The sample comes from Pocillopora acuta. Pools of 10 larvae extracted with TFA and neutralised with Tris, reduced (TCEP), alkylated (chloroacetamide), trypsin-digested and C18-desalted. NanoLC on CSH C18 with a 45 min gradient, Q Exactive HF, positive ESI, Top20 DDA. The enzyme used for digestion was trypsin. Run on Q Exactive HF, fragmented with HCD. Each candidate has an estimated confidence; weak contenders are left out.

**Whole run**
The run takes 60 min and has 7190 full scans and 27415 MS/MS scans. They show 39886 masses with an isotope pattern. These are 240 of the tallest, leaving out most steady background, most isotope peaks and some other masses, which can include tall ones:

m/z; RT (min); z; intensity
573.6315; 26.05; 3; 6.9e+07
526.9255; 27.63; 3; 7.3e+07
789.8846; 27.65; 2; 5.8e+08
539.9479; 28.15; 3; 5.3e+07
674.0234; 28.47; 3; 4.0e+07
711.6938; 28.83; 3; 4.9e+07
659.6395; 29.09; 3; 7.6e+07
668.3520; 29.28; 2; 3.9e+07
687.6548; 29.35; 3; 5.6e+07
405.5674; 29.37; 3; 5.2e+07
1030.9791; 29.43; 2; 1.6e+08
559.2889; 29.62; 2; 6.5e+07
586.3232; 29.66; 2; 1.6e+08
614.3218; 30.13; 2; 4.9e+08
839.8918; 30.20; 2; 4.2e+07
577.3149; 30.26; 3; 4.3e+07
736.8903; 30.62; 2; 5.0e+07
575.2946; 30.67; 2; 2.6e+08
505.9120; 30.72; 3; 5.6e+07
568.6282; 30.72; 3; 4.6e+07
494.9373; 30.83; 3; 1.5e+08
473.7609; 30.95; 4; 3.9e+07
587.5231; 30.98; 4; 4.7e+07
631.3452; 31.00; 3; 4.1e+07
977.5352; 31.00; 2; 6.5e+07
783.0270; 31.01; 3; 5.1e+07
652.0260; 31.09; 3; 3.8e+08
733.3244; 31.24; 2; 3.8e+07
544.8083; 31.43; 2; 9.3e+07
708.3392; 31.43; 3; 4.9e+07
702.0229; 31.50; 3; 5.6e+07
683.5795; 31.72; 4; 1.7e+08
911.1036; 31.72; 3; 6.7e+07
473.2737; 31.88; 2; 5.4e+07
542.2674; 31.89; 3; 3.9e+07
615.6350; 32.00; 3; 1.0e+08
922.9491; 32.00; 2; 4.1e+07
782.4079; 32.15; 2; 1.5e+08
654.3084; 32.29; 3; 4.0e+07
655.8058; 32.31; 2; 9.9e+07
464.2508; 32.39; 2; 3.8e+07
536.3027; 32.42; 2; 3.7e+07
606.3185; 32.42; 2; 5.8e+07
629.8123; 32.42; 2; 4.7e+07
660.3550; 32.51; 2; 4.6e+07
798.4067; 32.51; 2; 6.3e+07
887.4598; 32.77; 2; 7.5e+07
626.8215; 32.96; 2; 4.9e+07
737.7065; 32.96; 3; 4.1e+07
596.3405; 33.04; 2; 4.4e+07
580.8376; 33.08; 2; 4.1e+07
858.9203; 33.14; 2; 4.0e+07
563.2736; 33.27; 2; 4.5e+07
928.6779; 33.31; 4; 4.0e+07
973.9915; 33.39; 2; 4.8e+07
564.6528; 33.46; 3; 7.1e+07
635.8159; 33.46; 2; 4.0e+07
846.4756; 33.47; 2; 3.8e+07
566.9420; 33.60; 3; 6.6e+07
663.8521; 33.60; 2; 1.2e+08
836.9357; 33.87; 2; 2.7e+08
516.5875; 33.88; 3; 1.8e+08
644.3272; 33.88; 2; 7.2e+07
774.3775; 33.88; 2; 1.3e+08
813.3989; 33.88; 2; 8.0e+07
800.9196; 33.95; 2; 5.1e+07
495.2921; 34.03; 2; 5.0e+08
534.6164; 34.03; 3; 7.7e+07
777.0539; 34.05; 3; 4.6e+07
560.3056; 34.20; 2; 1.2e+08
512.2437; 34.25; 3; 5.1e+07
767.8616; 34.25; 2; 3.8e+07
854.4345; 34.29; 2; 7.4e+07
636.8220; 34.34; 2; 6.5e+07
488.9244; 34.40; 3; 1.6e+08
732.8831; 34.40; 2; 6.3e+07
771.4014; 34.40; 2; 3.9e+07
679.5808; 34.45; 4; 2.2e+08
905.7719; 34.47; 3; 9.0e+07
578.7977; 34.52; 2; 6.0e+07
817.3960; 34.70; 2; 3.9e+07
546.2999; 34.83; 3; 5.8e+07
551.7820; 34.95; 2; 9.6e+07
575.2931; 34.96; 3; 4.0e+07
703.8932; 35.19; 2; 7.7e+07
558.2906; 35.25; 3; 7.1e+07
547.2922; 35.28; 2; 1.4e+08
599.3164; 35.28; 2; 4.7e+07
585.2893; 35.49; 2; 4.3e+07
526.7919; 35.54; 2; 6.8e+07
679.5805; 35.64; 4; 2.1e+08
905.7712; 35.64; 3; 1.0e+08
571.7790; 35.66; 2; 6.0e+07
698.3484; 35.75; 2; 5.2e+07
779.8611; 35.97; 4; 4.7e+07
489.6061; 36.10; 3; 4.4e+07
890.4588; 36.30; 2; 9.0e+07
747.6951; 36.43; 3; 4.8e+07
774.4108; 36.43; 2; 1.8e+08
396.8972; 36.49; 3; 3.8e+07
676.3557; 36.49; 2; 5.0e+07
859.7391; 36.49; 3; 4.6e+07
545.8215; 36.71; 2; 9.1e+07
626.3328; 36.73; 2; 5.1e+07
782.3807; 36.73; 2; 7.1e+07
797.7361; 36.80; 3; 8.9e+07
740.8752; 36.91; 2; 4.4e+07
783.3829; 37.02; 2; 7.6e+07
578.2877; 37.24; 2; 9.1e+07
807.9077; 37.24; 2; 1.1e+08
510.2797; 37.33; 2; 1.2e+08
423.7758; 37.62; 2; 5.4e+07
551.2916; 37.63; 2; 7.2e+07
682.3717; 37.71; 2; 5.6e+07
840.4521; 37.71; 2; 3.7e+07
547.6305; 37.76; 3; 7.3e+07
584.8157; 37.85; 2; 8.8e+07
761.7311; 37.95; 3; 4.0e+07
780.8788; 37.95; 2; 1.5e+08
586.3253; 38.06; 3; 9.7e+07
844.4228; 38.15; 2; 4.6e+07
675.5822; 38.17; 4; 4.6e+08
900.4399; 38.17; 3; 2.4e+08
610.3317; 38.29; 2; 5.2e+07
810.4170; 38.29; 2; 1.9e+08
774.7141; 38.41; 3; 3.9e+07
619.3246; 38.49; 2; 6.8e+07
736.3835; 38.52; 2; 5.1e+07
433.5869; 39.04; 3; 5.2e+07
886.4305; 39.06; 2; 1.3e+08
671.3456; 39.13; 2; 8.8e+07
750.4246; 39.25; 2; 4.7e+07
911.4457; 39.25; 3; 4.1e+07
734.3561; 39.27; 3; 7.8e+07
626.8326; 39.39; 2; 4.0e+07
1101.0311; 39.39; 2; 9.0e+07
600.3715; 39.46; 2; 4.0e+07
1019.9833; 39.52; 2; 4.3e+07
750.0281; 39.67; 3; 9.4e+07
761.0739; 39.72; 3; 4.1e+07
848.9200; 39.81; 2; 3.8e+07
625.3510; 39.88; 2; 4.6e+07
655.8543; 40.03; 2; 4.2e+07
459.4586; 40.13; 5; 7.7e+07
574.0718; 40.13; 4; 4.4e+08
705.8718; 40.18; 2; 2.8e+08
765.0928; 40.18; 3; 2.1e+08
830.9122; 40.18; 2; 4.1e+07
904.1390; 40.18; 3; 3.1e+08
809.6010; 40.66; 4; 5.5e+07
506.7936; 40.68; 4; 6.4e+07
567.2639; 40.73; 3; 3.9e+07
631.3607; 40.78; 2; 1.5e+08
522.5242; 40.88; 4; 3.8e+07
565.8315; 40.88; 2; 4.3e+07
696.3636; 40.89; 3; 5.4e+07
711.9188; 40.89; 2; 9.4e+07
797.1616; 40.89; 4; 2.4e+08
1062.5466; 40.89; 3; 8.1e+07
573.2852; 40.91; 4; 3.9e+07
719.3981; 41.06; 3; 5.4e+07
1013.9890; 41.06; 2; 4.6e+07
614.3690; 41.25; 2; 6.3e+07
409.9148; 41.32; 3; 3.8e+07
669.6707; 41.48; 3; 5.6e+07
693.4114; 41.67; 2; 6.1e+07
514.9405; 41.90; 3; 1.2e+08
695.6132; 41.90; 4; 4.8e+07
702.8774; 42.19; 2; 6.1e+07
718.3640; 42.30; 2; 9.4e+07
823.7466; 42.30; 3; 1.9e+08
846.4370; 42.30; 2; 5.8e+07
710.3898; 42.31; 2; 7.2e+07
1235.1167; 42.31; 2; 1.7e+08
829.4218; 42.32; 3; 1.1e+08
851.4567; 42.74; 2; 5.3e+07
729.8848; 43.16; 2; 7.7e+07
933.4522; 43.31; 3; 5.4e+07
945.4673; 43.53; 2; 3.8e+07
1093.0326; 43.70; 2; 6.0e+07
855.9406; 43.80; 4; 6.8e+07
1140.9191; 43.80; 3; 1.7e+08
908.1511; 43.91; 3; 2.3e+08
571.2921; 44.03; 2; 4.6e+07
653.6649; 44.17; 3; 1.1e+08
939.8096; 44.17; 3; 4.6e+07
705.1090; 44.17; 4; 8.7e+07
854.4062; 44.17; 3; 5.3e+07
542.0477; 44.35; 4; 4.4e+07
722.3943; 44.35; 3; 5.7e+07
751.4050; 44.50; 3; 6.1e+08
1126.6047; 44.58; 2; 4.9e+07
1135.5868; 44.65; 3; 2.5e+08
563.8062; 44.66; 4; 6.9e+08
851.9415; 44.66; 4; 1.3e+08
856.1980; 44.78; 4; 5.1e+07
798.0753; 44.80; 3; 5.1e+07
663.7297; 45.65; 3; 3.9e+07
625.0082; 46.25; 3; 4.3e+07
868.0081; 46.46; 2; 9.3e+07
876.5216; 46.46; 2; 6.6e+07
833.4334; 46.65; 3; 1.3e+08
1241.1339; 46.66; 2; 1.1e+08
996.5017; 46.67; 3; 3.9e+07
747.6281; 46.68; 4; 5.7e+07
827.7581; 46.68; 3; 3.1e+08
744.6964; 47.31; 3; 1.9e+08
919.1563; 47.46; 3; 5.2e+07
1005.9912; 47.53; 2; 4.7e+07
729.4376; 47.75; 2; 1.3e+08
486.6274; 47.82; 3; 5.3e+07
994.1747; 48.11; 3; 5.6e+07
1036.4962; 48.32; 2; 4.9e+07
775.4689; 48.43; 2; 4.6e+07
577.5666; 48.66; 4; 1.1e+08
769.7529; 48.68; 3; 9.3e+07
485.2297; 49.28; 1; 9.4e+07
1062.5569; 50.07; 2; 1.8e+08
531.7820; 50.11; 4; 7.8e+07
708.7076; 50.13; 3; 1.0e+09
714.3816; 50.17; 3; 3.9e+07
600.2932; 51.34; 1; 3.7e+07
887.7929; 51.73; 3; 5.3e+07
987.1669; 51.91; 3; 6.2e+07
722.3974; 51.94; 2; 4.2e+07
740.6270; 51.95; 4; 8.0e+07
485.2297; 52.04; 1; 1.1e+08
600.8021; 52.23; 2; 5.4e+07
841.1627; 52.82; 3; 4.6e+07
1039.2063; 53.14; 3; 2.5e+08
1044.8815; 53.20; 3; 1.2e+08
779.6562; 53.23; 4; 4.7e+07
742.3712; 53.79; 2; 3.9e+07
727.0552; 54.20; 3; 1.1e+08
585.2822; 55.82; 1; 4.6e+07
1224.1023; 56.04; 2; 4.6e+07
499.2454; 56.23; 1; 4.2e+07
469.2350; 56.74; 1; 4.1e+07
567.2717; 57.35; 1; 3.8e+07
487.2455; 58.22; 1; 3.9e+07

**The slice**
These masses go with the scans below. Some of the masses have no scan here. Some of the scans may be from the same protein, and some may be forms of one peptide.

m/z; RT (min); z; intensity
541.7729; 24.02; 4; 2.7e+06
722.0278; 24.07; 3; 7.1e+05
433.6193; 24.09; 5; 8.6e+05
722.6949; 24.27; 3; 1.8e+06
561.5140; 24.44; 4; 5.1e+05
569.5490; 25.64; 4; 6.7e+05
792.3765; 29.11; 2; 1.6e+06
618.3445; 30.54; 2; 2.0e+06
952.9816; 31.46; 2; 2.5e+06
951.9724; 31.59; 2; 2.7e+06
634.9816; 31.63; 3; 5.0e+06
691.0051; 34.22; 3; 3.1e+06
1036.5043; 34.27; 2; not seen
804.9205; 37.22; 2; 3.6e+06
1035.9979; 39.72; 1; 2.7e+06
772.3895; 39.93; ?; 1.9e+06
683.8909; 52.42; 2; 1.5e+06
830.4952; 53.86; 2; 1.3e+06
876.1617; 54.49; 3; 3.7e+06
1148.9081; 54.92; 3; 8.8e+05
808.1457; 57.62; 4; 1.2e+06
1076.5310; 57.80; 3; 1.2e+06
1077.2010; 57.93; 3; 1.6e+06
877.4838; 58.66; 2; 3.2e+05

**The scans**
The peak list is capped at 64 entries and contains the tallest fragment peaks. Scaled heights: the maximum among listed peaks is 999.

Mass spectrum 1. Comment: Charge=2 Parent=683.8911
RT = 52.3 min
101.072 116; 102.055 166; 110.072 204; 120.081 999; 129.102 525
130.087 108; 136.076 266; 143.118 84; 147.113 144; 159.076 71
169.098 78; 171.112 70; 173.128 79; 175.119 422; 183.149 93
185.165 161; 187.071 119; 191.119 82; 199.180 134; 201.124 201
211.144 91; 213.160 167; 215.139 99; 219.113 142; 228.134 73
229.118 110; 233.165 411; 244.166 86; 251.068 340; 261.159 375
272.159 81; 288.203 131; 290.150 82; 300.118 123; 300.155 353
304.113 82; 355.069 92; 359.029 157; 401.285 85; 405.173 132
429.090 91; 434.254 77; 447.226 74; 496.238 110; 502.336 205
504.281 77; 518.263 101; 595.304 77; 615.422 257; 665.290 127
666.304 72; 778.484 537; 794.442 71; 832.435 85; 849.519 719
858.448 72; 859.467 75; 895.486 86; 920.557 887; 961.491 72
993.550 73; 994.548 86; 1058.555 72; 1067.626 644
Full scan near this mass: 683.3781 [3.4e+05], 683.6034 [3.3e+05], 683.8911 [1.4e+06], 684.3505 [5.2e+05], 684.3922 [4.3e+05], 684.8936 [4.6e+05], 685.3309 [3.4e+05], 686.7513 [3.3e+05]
Peak assignments: F immonium (120.081); y(8) (920.557); y(7) (849.519); y(9) (1067.626); y(6) (778.484); y(1) (175.119); internal-IF-CO (233.165); internal-IF (261.159); b(3) (300.155); Y immonium (136.076); y(5) (615.422); y(4) (502.336); internal-DI-CO (201.124); internal-FA (219.113); y(2) (288.203); b(2) (187.071); internal-DI (229.118); b(5) (518.263); internal-IT (215.139); y(3) (401.285); internal-FA-CO (191.119); internal-FAA (290.150); a(3) (272.159); b(4) (447.226); a(2) (159.076)
Peptide candidates: {"ADIFAAYITLLR": "99%"}

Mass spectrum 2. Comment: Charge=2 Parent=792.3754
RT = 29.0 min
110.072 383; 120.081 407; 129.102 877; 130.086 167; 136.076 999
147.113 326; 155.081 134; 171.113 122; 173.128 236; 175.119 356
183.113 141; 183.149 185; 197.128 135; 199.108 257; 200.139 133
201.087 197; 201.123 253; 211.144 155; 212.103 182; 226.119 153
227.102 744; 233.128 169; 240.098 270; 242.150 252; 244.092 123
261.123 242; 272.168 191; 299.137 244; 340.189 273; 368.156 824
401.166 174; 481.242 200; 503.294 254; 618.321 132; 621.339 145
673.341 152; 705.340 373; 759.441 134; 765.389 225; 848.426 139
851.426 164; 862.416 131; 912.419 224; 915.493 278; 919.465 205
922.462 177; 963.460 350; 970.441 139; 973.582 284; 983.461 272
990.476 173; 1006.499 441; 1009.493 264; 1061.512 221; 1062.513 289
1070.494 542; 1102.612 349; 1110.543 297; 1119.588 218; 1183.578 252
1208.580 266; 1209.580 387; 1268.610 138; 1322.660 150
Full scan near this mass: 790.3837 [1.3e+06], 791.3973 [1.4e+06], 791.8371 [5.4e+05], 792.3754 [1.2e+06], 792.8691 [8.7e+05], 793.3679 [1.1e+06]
Peak assignments: y(9) (1070.494); y(9)-CH4SO (1006.499); F immonium (120.081); y(12)^2 (705.340); y(1) (175.119); y(8) (983.461); y(4) (503.294); y(10) (1183.578); y(6) (765.389); y(7) (912.419); y(8)-CH4SO (919.465); b(4) (401.166); y(12)-CH4SO^2 (673.341); y(7)-CH4SO (848.426); y(5) (618.321)
Peptide candidates: {"SSPELSAM(ox)FDSIQR": "99%"}

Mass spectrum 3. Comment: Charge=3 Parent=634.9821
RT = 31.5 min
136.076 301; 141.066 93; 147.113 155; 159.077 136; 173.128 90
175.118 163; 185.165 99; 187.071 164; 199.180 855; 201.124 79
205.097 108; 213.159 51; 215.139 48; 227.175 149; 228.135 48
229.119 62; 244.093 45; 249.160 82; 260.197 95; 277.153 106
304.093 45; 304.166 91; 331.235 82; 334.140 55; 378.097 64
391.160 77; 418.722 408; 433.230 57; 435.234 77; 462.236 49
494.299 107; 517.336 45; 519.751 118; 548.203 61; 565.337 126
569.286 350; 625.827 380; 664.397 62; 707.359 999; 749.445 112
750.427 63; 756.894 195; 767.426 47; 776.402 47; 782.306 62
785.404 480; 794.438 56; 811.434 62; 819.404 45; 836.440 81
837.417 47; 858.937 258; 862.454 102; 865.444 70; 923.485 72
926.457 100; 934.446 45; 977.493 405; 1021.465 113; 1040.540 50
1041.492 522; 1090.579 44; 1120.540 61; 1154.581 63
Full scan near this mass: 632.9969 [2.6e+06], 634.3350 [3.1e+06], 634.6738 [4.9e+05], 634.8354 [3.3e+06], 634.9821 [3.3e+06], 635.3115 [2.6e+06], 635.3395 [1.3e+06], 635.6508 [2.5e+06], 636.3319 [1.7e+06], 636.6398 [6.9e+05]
Peak assignments: y(12)^2 (707.359); y(14)^2 (785.404); y(7)^2 (418.722); y(11)^2 (625.827); y(10)^2 (569.286); Y immonium (136.076); y(15)^2 (858.937); y(13)^2 (756.894); b(2) (187.071); y(1) (175.118); a(2) (159.077); y(9)^2 (519.751); y(9)-NH3 (1021.465); internal-FG (205.097); internal-YL (277.153); internal-LV-CO (185.165); internal-FGV (304.166); internal-YL-CO (249.160); y(7) (836.440); y(3) (435.234); b(4) (391.160); b(8) (865.444); y(10)-NH3 (1120.540); b(3) (334.140); internal-LV (213.159); y(14)-H2O^2 (776.402); y(7)-NH3 (819.404)
Peptide candidates: {"GEFGVYLVSDGTSRPYR": "99%"}

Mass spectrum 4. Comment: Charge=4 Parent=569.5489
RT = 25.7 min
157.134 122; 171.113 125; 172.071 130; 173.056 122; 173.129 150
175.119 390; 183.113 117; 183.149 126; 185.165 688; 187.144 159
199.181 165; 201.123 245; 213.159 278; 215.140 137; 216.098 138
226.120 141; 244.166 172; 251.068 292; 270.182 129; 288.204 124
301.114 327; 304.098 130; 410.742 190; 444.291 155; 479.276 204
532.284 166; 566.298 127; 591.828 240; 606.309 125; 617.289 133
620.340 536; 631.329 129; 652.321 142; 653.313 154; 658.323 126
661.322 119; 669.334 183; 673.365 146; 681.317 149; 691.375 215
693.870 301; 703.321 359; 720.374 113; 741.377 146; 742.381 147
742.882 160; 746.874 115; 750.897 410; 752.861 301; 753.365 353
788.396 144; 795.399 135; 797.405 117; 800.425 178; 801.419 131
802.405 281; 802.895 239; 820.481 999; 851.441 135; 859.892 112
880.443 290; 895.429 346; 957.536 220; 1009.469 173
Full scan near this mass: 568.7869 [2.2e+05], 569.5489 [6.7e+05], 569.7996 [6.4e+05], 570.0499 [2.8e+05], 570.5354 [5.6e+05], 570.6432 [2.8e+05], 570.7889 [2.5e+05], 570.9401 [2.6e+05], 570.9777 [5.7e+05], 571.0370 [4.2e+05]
Peak assignments: y(8) (820.481); a(2) (185.165); y(12)^2 (620.340); y(14)^2 (750.897); y(1) (175.119); y(13)^2 (693.870); b(2) (213.159); y(11)^2 (591.828); y(9) (957.536); y(9)^2 (479.276); y(8)^2 (410.742); y(15)^2 (800.425); y(14)-NH3^2 13C (742.882); y(4) (444.291); y(14)-NH3^2 (742.381); internal-GVL (270.182); b(6)-H2O (658.323); y(2) (288.204)
Peptide candidates: {"LVTNM(ox)TVNFGPQHPAAHGVLR": "99%"}

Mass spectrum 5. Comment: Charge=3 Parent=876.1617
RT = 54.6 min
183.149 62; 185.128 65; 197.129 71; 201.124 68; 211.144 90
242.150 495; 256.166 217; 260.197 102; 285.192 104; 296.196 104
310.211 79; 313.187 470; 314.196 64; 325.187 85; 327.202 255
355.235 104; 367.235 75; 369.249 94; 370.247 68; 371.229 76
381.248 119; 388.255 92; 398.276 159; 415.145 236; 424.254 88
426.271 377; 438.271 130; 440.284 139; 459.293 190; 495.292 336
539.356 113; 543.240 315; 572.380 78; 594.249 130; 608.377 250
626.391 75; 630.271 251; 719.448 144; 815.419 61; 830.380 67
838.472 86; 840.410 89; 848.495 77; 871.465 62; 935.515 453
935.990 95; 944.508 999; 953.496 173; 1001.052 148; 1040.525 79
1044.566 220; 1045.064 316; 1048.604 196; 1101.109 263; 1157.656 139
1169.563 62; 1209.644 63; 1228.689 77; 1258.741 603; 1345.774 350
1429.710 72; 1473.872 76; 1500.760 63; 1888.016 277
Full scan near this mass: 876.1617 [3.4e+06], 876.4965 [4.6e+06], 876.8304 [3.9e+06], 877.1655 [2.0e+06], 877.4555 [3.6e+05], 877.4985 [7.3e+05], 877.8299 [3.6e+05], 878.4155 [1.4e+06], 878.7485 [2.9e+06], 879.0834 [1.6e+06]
Peak assignments: y(17)^2 (944.508); y(11) (1258.741); b(3) (242.150); b(4) (313.187); y(8) (935.515); b(5) (426.271); y(12) (1345.774); y(19)^2 13C (1045.064); internal-PDSDK (543.240); y(17) (1888.016); y(20)^2 (1101.109); internal-PDSDKS (630.271); b(7)-H2O (608.377); internal-PDSD (415.145); y(19)^2 (1044.566); internal-AAL (256.166); y(9) (1048.604); y(4) (459.293); a(5) (398.276); y(18)^2 (1001.052); y(6) (719.448); y(21)^2 (1157.656); b(6) (539.356); a(4) (285.192); internal-VAAL (355.235); y(2) (260.197); y(17)-NH3^2 (935.990); internal-AALL (369.249); y(3) (388.255); internal-IP (211.144); y(15)^2 (838.472); y(5) (572.380); y(23)^2 (1228.689); y(7) (848.495); y(13) (1473.872); y(3)-NH3 (371.229); b(7) (626.391); internal-LS (201.124); y(3)-H2O (370.247); internal-AL (185.128); internal-IP-CO (183.149)
Peptide candidates: {"AVAALLSIPDSDKSPLLSEFLAQIK": "99%"}

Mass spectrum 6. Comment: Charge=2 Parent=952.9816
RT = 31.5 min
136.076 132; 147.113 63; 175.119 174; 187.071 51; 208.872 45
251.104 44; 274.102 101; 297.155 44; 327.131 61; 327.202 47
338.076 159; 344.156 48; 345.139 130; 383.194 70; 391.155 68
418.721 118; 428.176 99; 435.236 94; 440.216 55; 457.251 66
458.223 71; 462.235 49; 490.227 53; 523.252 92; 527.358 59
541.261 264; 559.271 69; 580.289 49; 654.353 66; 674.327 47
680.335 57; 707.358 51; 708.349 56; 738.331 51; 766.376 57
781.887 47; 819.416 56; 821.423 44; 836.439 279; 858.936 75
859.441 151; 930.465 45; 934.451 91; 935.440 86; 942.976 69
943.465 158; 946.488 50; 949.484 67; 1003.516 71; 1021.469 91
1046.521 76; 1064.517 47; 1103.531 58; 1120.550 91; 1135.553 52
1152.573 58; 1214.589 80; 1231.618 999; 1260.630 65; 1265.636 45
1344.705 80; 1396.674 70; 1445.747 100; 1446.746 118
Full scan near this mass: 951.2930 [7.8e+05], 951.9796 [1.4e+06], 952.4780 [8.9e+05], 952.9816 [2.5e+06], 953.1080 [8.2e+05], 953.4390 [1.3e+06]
Peak assignments: y(7) (836.439); y(1) (175.119); prec-NH3^2 (943.465); y(15)^2 13C (859.441); Y immonium (136.076); internal-DGT (274.102); y(3) (435.236); y(9)-NH3 (1021.469); y(15)^2 (858.936); y(12)-NH3 (1396.674); b(7) (766.376); y(7)-NH3 (819.416); b(5) (490.227); y(12)^2 (707.358); b(2) (187.071); a(5) (462.235)
Peptide candidates: {"GEFGVYLVSDGTSRPYR as its M+2 isotope": "90%"}

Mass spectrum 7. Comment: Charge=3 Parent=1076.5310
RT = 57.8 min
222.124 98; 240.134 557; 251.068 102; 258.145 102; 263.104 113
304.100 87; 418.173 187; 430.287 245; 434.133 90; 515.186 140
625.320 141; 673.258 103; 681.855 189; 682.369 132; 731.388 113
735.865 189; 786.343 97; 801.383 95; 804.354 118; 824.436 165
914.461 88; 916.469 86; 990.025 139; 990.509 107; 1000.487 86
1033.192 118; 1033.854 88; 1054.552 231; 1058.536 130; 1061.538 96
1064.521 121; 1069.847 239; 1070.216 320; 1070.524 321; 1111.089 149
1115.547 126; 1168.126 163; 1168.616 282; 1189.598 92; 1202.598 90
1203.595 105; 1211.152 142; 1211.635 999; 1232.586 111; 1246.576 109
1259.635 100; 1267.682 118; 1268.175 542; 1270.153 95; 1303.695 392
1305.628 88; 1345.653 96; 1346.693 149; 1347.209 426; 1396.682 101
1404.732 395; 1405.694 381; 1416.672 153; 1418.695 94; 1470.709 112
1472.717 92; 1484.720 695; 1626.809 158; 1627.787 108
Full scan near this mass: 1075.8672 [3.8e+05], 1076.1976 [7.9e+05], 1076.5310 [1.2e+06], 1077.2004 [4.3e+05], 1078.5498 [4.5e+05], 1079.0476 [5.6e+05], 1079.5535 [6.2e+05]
Peak assignments: prec-H2O^3 (1070.524); b(14)^2 (735.865); y(14) (1626.809); y(12) (1416.672); y(9) (1115.547); b(14) (1470.709); y(10) (1246.576); y(23)^2 (1270.153); b(15)^2 (801.383); y(8) (1000.487)
Peptide candidates: {"M(ox)HAAYVRPGGVSLDMPIGLMDDIYDFISK": "90%"}

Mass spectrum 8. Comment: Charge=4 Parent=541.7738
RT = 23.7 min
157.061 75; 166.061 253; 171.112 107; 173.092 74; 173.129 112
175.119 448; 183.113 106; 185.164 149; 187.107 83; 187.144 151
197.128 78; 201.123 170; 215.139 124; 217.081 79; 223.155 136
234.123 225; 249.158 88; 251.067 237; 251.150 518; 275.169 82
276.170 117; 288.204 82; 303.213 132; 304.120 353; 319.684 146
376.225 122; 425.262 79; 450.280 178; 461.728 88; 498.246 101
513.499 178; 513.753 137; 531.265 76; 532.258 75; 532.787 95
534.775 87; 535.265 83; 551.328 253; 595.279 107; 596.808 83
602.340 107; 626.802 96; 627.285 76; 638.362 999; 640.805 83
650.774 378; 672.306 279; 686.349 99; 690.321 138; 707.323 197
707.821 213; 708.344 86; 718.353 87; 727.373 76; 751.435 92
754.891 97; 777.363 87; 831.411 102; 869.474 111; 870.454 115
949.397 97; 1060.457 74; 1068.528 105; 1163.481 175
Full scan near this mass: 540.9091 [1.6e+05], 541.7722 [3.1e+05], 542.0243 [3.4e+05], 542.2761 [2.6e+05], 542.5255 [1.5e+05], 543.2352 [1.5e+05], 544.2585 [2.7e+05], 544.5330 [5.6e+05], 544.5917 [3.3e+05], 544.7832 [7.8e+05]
Peak assignments: y(5) (638.362); b(2) (251.150); y(1) (175.119); y(4) (551.328); b(12)^2 13C (707.821); b(12)^2 (707.323); y(17)^4 (513.499); y(3) (450.280); y(5)^2 (319.684); y(17)^4 13C (513.753); a(2) (223.155); y(2) (303.213); y(6)^2 (376.225); y(4)^2 (276.170); y(9) (1068.528); b(8)^2 (498.246); y(6) (751.435); y(13)-H2O^2 (777.363); y(9)^2 (534.775); b(11)-H2O^2 (640.805)
Peptide candidates: {"IHVDKEC(cam)LTSDDISTFKR": "99%"}

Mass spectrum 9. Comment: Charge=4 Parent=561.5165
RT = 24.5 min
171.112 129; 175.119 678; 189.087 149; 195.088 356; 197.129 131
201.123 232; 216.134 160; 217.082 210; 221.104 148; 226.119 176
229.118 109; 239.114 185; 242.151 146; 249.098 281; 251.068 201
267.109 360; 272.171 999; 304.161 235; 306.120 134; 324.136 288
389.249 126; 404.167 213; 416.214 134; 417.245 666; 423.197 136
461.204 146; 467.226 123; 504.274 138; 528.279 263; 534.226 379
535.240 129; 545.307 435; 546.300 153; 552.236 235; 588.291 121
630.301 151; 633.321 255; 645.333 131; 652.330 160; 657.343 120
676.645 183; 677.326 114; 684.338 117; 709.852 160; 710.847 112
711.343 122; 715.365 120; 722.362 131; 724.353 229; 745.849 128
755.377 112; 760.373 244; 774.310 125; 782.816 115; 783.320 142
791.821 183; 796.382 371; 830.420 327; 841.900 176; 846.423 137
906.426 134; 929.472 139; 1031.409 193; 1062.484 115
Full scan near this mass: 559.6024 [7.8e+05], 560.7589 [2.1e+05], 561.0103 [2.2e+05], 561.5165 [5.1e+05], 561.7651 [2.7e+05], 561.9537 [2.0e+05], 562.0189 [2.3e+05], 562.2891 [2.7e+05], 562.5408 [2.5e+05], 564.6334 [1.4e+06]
Peak assignments: y(1) (175.119); y(6) (796.382); y(5) (633.321); y(12)^2 (760.373); y(16)^3 (676.645); y(13)^2 (841.900); y(11)^2 (709.852); y(10)^2 (652.330); b(2) (216.134); y(4) (504.274); y(14)^2 (906.426); y(3) (389.249); y(7)^2 (467.226); y(9)^2 (588.291); y(8) (1062.484)
Peptide candidates: {"SKSEEYTDKLEHYEDTIR": "99%"}

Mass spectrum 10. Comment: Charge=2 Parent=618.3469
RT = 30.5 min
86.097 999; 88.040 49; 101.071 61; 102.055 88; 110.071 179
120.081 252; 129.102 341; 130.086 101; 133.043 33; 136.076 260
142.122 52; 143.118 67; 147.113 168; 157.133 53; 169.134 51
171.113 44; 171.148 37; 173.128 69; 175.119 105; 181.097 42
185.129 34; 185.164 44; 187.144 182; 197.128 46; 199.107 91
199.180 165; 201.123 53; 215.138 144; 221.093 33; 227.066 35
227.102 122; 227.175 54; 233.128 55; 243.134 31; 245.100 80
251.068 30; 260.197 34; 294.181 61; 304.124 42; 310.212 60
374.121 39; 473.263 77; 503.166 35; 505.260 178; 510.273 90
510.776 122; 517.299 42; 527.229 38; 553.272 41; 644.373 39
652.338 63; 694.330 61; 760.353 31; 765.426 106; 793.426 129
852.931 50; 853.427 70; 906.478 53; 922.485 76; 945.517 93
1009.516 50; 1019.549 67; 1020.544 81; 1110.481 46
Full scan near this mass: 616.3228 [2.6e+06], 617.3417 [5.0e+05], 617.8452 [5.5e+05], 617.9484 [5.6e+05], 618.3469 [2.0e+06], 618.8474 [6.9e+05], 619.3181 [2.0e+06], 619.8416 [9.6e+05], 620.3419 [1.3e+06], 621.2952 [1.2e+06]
Peak assignments: L/I immonium (86.097); Y immonium (136.076); y(8)^2 (505.260); a(2) (199.180); y(6) (765.426); y(1) (175.119); y(8)-CH4SO (945.517); y(8)-CH4SO^2 (473.263); y(5) (652.338); Q immonium (101.071); b(2) (227.175); y(8) (1009.516); y(4) (553.272)
Peptide candidates: {"IIPM(ox)IVQYSR": "99%"}

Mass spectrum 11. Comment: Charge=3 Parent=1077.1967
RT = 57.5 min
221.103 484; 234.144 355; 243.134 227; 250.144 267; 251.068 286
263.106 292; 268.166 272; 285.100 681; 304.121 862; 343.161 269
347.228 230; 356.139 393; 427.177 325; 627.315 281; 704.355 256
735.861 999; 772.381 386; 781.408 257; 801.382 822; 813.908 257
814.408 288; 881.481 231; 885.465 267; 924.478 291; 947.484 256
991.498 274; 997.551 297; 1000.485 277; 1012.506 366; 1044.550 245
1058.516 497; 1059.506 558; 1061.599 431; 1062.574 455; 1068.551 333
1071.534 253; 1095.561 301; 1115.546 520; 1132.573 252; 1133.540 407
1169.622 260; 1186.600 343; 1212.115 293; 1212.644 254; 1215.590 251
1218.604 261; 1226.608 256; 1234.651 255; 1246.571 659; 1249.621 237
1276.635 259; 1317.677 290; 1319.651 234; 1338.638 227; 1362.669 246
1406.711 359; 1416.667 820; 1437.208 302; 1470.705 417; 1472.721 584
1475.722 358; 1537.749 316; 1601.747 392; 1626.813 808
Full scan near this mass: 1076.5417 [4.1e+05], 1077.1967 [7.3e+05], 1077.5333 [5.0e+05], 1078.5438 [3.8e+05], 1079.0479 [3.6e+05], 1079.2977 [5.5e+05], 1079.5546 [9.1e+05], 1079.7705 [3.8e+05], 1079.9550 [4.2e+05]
Peak assignments: b(14)^2 (735.861); b(15)^2 (801.382); y(12) (1416.667); y(14) (1626.813); b(2) (285.100); y(10) (1246.571); b(2)-CH4SO (221.103); b(14) (1470.705); b(3) (356.139); b(15) (1601.747); y(6) (772.381); b(14)-CH4SO (1406.711); y(2) (234.144); b(4) (427.177); b(15)-CH4SO (1537.749); y(14)^2 13C (814.408); internal-PIGLMD (627.315); y(8) (1000.485); b(19)^2 (991.498); internal-PIG (268.166); y(7) (885.465); b(7)-CH4SO (781.408); y(14)^2 (813.908); y(24)^2 (1319.651); y(3) (347.228); b(13)-NH3 (1338.638)
Peptide candidates: {"M(ox)HAAYVRPGGVSLDMPIGLMDDIYDFISK as its M+2 isotope": "95%"}

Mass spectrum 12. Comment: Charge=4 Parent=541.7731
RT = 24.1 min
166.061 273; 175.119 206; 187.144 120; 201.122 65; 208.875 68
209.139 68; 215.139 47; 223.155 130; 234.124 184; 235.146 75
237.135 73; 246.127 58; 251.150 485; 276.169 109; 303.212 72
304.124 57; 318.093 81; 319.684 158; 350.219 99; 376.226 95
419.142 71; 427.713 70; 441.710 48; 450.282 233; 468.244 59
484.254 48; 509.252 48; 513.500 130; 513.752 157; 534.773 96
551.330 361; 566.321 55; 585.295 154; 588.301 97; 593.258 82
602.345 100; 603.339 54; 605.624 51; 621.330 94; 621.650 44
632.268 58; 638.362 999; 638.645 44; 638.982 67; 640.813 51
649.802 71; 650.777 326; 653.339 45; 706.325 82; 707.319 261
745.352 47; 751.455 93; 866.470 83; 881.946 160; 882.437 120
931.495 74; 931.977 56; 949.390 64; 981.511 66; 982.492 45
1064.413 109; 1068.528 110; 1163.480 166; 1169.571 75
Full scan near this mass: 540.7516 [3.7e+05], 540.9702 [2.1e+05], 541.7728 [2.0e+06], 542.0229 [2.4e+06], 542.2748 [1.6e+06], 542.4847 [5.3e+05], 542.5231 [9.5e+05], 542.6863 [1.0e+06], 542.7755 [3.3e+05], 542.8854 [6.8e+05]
Same precursor as scan 8 and at about the same time. The peaks in common include that scan's y(4), y(4)^2, y(5), y(5)^2, y(6)^2, y(9), y(9)^2 and y(17)^4.
Peak assignments: y(5) (638.362); b(2) (251.150); y(4) (551.330); b(12)^2 (707.319); y(3) (450.282); y(1) (175.119); y(5)^2 (319.684); y(17)^4 13C (513.752); y(10)^2 (585.295); y(17)^4 (513.500); a(2) (223.155); internal-LT-CO (187.144); y(9) (1068.528); y(4)^2 (276.169); b(3) (350.219); y(9)^2 (534.773); y(6)^2 (376.226); y(5)-NH3 (621.330); y(6) (751.455); y(7) (866.470); internal-SDD (318.093); y(10) (1169.571); internal-HV (237.135); y(2) (303.212); b(11)^2 (649.802); internal-TSDD (419.142); internal-HV-CO (209.139); y(16)^3 13C (638.982); y(8) (981.511); internal-IS (201.122); y(15)^3 (605.624); b(7)^2 (441.710); internal-LT (215.139); y(16)^3 (638.645)
Peptide candidates: {"IHVDKEC(cam)LTSDDISTFKR": "99%"}

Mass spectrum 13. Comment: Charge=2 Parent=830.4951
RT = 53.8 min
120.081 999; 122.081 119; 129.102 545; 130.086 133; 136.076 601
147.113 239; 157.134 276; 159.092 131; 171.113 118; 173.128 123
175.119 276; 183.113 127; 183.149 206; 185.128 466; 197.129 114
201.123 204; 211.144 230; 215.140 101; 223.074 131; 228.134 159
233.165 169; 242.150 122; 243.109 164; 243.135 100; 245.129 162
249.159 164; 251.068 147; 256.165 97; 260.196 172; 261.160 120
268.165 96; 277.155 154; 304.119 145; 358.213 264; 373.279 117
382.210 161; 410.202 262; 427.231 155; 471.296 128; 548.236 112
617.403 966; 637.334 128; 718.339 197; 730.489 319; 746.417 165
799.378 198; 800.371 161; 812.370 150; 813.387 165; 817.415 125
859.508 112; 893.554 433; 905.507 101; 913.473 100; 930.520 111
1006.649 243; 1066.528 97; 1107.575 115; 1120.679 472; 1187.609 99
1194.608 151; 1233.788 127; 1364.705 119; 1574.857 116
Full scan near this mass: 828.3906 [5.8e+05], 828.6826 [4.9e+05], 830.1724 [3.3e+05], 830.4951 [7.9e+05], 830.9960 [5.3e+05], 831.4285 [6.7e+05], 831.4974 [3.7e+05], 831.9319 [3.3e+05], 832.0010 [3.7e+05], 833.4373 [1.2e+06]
Peak assignments: F immonium (120.081); y(5) (617.403); Y immonium (136.076); y(1)-H2O (129.102); y(9) (1120.679); b(2) (185.128); y(7) (893.554); y(6) (730.489); a(2) (157.134); internal-LPF (358.213); b(5)-NH3 (410.202); y(8) (1006.649); y(1) (147.113); internal-LP (211.144); internal-LP-CO (183.149); y(2) (260.196); internal-FL-CO (233.165); internal-LY-CO (249.159); internal-AGN (243.109); internal-PF (245.129); internal-NL (228.134); b(5) (427.231); internal-LY (277.155); y(1)-NH3 (130.086); internal-LPFL (471.296); b(7)-NH3 (637.334); internal-FL (261.160); y(3) (373.279); b(9) (930.520); b(9)-NH3 (913.473); b(3) (256.165)
Peptide candidates: {"IAAGNLNLYLPFLLK": "99%"}

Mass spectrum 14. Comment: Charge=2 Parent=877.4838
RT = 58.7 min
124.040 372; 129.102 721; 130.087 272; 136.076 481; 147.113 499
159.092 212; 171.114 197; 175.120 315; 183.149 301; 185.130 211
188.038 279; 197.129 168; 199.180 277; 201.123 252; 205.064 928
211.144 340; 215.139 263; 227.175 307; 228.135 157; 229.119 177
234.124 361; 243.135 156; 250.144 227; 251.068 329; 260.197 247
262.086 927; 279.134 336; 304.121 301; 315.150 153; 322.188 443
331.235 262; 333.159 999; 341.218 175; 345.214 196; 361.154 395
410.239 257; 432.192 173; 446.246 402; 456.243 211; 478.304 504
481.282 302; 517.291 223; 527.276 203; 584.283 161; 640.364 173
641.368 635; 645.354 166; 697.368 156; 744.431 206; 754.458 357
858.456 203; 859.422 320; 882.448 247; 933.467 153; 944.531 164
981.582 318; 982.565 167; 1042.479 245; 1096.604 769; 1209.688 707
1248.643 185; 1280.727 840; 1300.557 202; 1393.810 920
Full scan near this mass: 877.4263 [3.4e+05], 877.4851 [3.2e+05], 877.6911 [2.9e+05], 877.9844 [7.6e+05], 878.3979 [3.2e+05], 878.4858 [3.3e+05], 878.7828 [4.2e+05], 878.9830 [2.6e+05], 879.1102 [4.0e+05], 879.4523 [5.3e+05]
Peak assignments: a(4) (333.159); b(2) (205.064); b(3) (262.086); y(12) (1393.810); y(11) (1280.727); y(9) (1096.604); y(1)-H2O (129.102); y(10) (1209.688); y(5) (641.368); y(4) (478.304); y(1) (147.113); Y immonium (136.076); b(4) (361.154); y(6) (754.458); y(8) (981.582); internal-LL (227.175); internal-LL-CO (199.180); y(1)-NH3 (130.087); y(3) (331.235); b(5)-CH4SO (410.239); internal-LD-CO (201.123); y(2) (260.197); internal-LDNL (456.243); internal-LA (185.130); internal-LD (229.119); internal-NLL (341.218); internal-NL (228.135)
Peptide candidates: {"GM(ox)GVLALDNLLYFALK": "99%"}

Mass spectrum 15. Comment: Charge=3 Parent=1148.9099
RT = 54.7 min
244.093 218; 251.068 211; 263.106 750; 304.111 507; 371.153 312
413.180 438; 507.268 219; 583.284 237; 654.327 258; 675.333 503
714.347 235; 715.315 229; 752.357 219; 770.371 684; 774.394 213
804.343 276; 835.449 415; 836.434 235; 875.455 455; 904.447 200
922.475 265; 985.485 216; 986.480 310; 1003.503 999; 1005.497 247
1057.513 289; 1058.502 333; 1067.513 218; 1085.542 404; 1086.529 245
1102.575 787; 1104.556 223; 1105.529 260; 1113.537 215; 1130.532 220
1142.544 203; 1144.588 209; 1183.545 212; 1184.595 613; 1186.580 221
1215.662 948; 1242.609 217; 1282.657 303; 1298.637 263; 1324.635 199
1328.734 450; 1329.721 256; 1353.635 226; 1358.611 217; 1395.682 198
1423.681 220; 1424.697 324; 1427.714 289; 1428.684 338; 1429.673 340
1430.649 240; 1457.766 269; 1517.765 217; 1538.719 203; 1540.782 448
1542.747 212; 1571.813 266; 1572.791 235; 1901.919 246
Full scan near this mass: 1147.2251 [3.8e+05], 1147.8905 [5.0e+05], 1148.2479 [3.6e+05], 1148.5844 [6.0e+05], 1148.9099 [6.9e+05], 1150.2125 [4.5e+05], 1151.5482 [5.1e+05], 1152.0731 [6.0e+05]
Peak assignments: y(8) (1003.503); y(10) (1215.662); y(9) (1102.575); b(10) (1184.595); y(5) (675.333); y(7) (875.455); y(11) (1328.734); b(13) (1540.782); b(7) (835.449); b(9) (1085.542); y(24)^2 (1424.697); y(8)-NH3 (986.480); b(18)^2 (1057.513); b(12) (1427.714); y(12) (1457.766); y(13) (1571.813); b(8) (922.475); b(11) (1298.637); b(19)-NH3^2 (1105.529); y(16) (1901.919); b(12)^2 (714.347); b(4) (507.268); internal-NE (244.093); b(9)-H2O (1067.513); y(8)-H2O (985.485); y(6) (774.394); b(8)-H2O (904.447)
Peptide candidates: {"HQLQSLQSYVNELSDQNEILVQTVEELER as its M+3 isotope": "90%"}

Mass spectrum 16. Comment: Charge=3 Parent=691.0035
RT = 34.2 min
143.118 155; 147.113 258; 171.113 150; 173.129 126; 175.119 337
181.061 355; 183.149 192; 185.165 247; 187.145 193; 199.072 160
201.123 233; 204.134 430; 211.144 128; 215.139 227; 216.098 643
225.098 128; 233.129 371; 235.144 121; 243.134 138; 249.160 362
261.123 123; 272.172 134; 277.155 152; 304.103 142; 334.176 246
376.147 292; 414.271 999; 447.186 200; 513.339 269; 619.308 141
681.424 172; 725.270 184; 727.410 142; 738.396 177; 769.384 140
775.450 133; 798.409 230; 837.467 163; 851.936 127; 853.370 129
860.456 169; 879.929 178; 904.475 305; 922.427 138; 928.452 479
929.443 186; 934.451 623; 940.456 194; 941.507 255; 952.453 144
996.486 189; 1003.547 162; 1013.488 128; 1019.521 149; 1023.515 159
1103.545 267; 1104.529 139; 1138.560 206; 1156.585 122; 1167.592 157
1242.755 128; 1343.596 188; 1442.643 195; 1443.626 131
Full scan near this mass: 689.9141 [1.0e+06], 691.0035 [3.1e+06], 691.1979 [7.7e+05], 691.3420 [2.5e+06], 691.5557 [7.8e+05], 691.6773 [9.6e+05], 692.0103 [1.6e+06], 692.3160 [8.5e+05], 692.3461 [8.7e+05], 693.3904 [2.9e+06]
Peak assignments: y(4) (414.271); b(2) (216.098); b(16)^2 (934.451); y(16)^2 (928.452); y(2) (204.134); y(8) (904.475); internal-PYD (376.147); y(5) (513.339); y(1) (147.113); y(14)^2 (798.409); internal-PYDA (447.186); y(15)^2 (879.929); y(9) (1003.547); b(2)-NH3 (199.072); y(16)^3 (619.308); b(12) (1443.626)
Peptide candidates: {"SQPYDAYDKVEFDVPIGK": "99%"}

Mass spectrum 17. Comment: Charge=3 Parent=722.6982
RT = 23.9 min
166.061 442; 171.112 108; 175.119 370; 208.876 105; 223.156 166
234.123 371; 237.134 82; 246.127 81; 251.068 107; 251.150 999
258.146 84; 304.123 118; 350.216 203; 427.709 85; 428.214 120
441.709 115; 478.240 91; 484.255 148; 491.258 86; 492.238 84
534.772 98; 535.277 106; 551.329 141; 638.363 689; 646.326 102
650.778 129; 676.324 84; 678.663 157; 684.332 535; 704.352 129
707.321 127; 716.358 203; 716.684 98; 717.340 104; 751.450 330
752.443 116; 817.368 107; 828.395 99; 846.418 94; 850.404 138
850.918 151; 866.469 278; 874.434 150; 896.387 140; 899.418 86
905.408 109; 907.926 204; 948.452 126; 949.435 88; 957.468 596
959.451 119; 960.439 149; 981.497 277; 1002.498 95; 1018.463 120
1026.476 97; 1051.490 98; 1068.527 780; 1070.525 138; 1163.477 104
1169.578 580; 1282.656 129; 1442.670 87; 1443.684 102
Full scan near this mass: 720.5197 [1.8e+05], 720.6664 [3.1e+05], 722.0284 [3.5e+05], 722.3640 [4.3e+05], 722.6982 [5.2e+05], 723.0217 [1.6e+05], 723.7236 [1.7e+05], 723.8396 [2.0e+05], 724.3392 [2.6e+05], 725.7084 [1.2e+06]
Peak assignments: b(2) (251.150); y(9) (1068.527); y(5) (638.363); y(16)^2 (957.468); y(10) (1169.578); y(17)^3 (684.332); y(1) (175.119); y(6) (751.450); y(7) (866.469); y(8) (981.497); y(15)^2 (907.926); b(3) (350.216); prec-NH3^3 (716.358); a(2) (223.156); y(4) (551.329); y(14)^2 (850.404); y(11) (1282.656); b(12)^2 (707.321); y(16)-H2O^2 (948.452); b(7)^2 (441.709); y(9)^2 13C (535.277); y(12) 13C (1443.684); y(9)^2 (534.772); y(9)-NH3 (1051.490); y(12) (1442.670); y(15)-NH3^2 (899.418); y(8)^2 (491.258); internal-KE (258.146); internal-HV (237.134)
Peptide candidates: {"IHVDKEC(cam)LTSDDISTFKR as its M+2 isotope": "99%"}

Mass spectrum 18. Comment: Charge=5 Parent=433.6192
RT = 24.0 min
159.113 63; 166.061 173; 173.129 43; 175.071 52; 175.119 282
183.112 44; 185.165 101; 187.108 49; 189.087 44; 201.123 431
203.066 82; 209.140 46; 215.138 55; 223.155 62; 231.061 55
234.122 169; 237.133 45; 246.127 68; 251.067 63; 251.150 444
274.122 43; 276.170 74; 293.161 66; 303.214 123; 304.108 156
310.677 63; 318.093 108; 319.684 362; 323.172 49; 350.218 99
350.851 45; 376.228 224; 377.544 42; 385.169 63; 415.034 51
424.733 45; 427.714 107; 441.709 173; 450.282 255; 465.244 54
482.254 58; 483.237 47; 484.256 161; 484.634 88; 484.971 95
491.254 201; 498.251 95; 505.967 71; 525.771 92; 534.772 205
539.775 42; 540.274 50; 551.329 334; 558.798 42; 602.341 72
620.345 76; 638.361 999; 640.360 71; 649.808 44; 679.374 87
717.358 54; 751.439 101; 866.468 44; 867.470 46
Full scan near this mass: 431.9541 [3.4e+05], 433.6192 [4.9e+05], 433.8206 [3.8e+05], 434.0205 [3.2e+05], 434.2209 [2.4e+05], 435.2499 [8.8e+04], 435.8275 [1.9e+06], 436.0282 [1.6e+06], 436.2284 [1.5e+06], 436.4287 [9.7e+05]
The same neutral mass as scan 12, in a different charge state and at about the same time. Shared peaks include scan 12's y(4), y(4)^2, y(5), y(5)^2, y(6), y(6)^2, y(7) and y(9)^2.
Peak assignments: y(5) (638.361); b(2) (251.150); internal-IS (201.123); y(5)^2 (319.684); y(4) (551.329); y(1) (175.119); y(3) (450.282); y(6)^2 (376.228); y(9)^2 (534.772); y(8)^2 (491.254); b(7)^2 (441.709); y(2) (303.214); internal-SDD (318.093); y(6) (751.439); b(3) (350.218); b(8)^2 (498.251); y(9)-H2O^2 (525.771); internal-SD (203.066); y(5)-H2O (620.345); y(4)^2 (276.170); internal-C(cam)L-CO (246.127); y(5)-H2O^2 (310.677); a(2) (223.155); y(8)-H2O^2 (482.254); internal-DD (231.061); internal-LT (215.138); b(4) (465.244); internal-SD-CO (175.071); b(9)-H2O^2 13C (540.274); y(7) 13C (867.470); internal-HV-CO (209.140); internal-HV (237.133); y(7)-H2O^2 (424.733); internal-IS-H2O (183.112); y(7) (866.468); b(11)^2 (649.808); internal-TS (189.087); internal-IS-CO (173.129); internal-C(cam)L (274.122); b(9)-H2O^2 (539.775)
Peptide candidates: {"IHVDKEC(cam)LTSDDISTFKR": "99%"}

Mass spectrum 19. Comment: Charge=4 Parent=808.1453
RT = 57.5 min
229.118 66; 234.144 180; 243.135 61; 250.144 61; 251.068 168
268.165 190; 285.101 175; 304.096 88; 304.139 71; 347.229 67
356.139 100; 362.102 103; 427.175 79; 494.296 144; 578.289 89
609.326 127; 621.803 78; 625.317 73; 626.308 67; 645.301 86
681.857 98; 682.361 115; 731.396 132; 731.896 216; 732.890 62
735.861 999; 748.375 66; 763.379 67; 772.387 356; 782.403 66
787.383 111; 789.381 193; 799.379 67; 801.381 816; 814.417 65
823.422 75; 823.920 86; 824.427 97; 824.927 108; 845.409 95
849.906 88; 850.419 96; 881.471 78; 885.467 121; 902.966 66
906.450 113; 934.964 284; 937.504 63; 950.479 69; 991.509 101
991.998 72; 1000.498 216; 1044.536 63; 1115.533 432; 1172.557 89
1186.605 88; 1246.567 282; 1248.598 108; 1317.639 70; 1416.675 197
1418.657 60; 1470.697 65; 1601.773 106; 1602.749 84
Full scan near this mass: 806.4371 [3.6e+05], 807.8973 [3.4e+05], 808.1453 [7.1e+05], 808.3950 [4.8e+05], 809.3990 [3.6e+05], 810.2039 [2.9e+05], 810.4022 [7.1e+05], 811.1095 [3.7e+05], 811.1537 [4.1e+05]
Peak assignments: b(14)^2 (735.861); b(15)^2 (801.381); y(9) (1115.533); y(6) (772.387); b(18)^2 (934.964); y(10) (1246.567); y(8) (1000.498); y(12) (1416.675); internal-PIG (268.165); y(2) (234.144); b(2) (285.101); y(4) (494.296); y(5) (609.326); y(7) (885.467); b(17)^2 (906.450); internal-MDD (362.102); b(19)^2 (991.509); b(3) (356.139); b(7) (845.409); b(11)^2 (578.289); b(16)^2 (849.906); b(4) (427.175); b(12)^2 (621.803); y(3) (347.229); internal-LD (229.118)
Peptide candidates: {"M(ox)HAAYVRPGGVSLDMPIGLMDDIYDFISK as its M+2 isotope": "95%"}

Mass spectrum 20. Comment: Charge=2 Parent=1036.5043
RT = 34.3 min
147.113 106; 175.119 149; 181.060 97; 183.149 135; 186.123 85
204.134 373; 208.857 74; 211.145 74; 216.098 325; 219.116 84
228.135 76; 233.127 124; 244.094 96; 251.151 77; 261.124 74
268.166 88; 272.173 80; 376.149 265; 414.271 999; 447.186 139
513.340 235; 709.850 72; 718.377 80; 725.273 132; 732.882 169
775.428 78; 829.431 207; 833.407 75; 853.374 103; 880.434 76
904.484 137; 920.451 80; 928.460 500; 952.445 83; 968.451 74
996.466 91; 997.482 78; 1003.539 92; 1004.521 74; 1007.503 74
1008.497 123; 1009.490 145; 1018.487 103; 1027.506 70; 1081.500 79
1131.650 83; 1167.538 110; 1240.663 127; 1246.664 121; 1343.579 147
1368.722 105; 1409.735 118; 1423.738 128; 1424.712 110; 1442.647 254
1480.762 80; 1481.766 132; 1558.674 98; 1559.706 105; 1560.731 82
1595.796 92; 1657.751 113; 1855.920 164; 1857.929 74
Peak assignments: y(4) (414.271); y(16)^2 (928.460); y(2) (204.134); b(2) (216.098); internal-PYD (376.149); y(5) (513.340); y(16) (1855.920); internal-PYDA (447.186); y(8) (904.484); internal-PI-CO (183.149); internal-PYDAYD (725.273); y(13) 13C (1481.766); internal-PY-CO (233.127); y(11) (1246.664); y(12) (1409.735); b(14) (1657.751); b(10) (1167.538); y(1) (147.113); b(13) (1558.674); y(9) (1003.539); y(14) (1595.796); internal-PIG (268.166); y(2)-H2O (186.123); y(10) (1131.650); y(13) (1480.762); y(7) (775.428); internal-PY (261.124); internal-PI (211.145); prec-NH3^2 (1027.506)
Peptide candidates: {"SQPYDAYDKVEFDVPIGK as its M+1 isotope": "99%"}

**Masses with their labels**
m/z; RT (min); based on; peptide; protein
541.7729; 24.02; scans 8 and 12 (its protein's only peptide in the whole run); IHVDKEC(cam)LTSDDISTFKR; MACPF domain-containing protein (A0AAU9W1B8) (rests on one peptide)
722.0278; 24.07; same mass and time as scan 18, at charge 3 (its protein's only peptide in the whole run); IHVDKEC(cam)LTSDDISTFKR; MACPF domain-containing protein (A0AAU9W1B8) (rests on one peptide)
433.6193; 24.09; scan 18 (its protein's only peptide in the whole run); IHVDKEC(cam)LTSDDISTFKR; MACPF domain-containing protein (A0AAU9W1B8) (rests on one peptide)
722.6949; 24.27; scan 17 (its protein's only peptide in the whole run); IHVDKEC(cam)LTSDDISTFKR as its M+2 isotope; MACPF domain-containing protein (A0AAU9W1B8) (rests on one peptide)
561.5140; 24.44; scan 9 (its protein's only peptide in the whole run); SKSEEYTDKLEHYEDTIR; Uncharacterized protein (A0A3M6V0Z0) (rests on one peptide)
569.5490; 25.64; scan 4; LVTNM(ox)TVNFGPQHPAAHGVLR; Complex I-49kD (A0AAU9WN29)
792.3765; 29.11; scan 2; SSPELSAM(ox)FDSIQR; TATA-binding protein interacting (TIP20) domain-containing protein (A0AAU9XBA7)
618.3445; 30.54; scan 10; IIPM(ox)IVQYSR; TATA-binding protein interacting (TIP20) domain-containing protein (A0AAU9XBA7)
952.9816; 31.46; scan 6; GEFGVYLVSDGTSRPYR as its M+2 isotope; Complex I-49kD (A0AAU9WN29)
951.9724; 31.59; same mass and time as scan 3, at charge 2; GEFGVYLVSDGTSRPYR; Complex I-49kD (A0AAU9WN29)
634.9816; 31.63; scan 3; GEFGVYLVSDGTSRPYR; Complex I-49kD (A0AAU9WN29)
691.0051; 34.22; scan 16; SQPYDAYDKVEFDVPIGK; Complex I-49kD (A0AAU9WN29)
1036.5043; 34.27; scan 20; SQPYDAYDKVEFDVPIGK as its M+1 isotope; Complex I-49kD (A0AAU9WN29)
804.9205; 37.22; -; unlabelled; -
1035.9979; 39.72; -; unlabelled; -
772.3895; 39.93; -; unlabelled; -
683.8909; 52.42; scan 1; ADIFAAYITLLR; TATA-binding protein interacting (TIP20) domain-containing protein (A0AAU9XBA7)
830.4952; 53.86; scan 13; IAAGNLNLYLPFLLK; TATA-binding protein interacting (TIP20) domain-containing protein (A0AAU9XBA7)
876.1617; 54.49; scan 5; AVAALLSIPDSDKSPLLSEFLAQIK; a variant or close relative of TATA-binding protein interacting (TIP20) domain-containing protein (A0AAU9XBA7)
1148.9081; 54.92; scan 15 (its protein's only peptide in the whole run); HQLQSLQSYVNELSDQNEILVQTVEELER as its M+3 isotope; Uncharacterized protein (A0A3M6V0Z0) (rests on one peptide)
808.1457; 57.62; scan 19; M(ox)HAAYVRPGGVSLDMPIGLMDDIYDFISK as its M+2 isotope; Complex I-49kD (A0AAU9WN29)
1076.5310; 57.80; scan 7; M(ox)HAAYVRPGGVSLDMPIGLMDDIYDFISK; Complex I-49kD (A0AAU9WN29)
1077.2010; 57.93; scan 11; M(ox)HAAYVRPGGVSLDMPIGLMDDIYDFISK as its M+2 isotope; Complex I-49kD (A0AAU9WN29)
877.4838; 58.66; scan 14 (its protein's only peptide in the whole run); GM(ox)GVLALDNLLYFALK; ELMO domain-containing protein (A0A3M6T6U1) (rests on one peptide)

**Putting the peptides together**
- Scans 1, 2, 5, 10 and 13: 5 peptides of TATA-binding protein interacting (TIP20) domain-containing protein (PMEA_00019662, A0AAU9XBA7, Pocillopora meandrina) or of its close relatives.
- Scans 3, 4, 6, 7, 11, 16, 19 and 20: 4 peptides of Complex I-49kD (PMEA_00008405, A0AAU9WN29, Pocillopora meandrina). These scans cover residues 79-99, 225-253, 308-325 and 408-424 of its 466 residues.
- Scans 9 and 15: 2 peptides of Uncharacterized protein (pdam_00003622, A0A3M6V0Z0, Pocillopora damicornis). These scans cover residues 60-88 and 827-844 of its 2149 residues.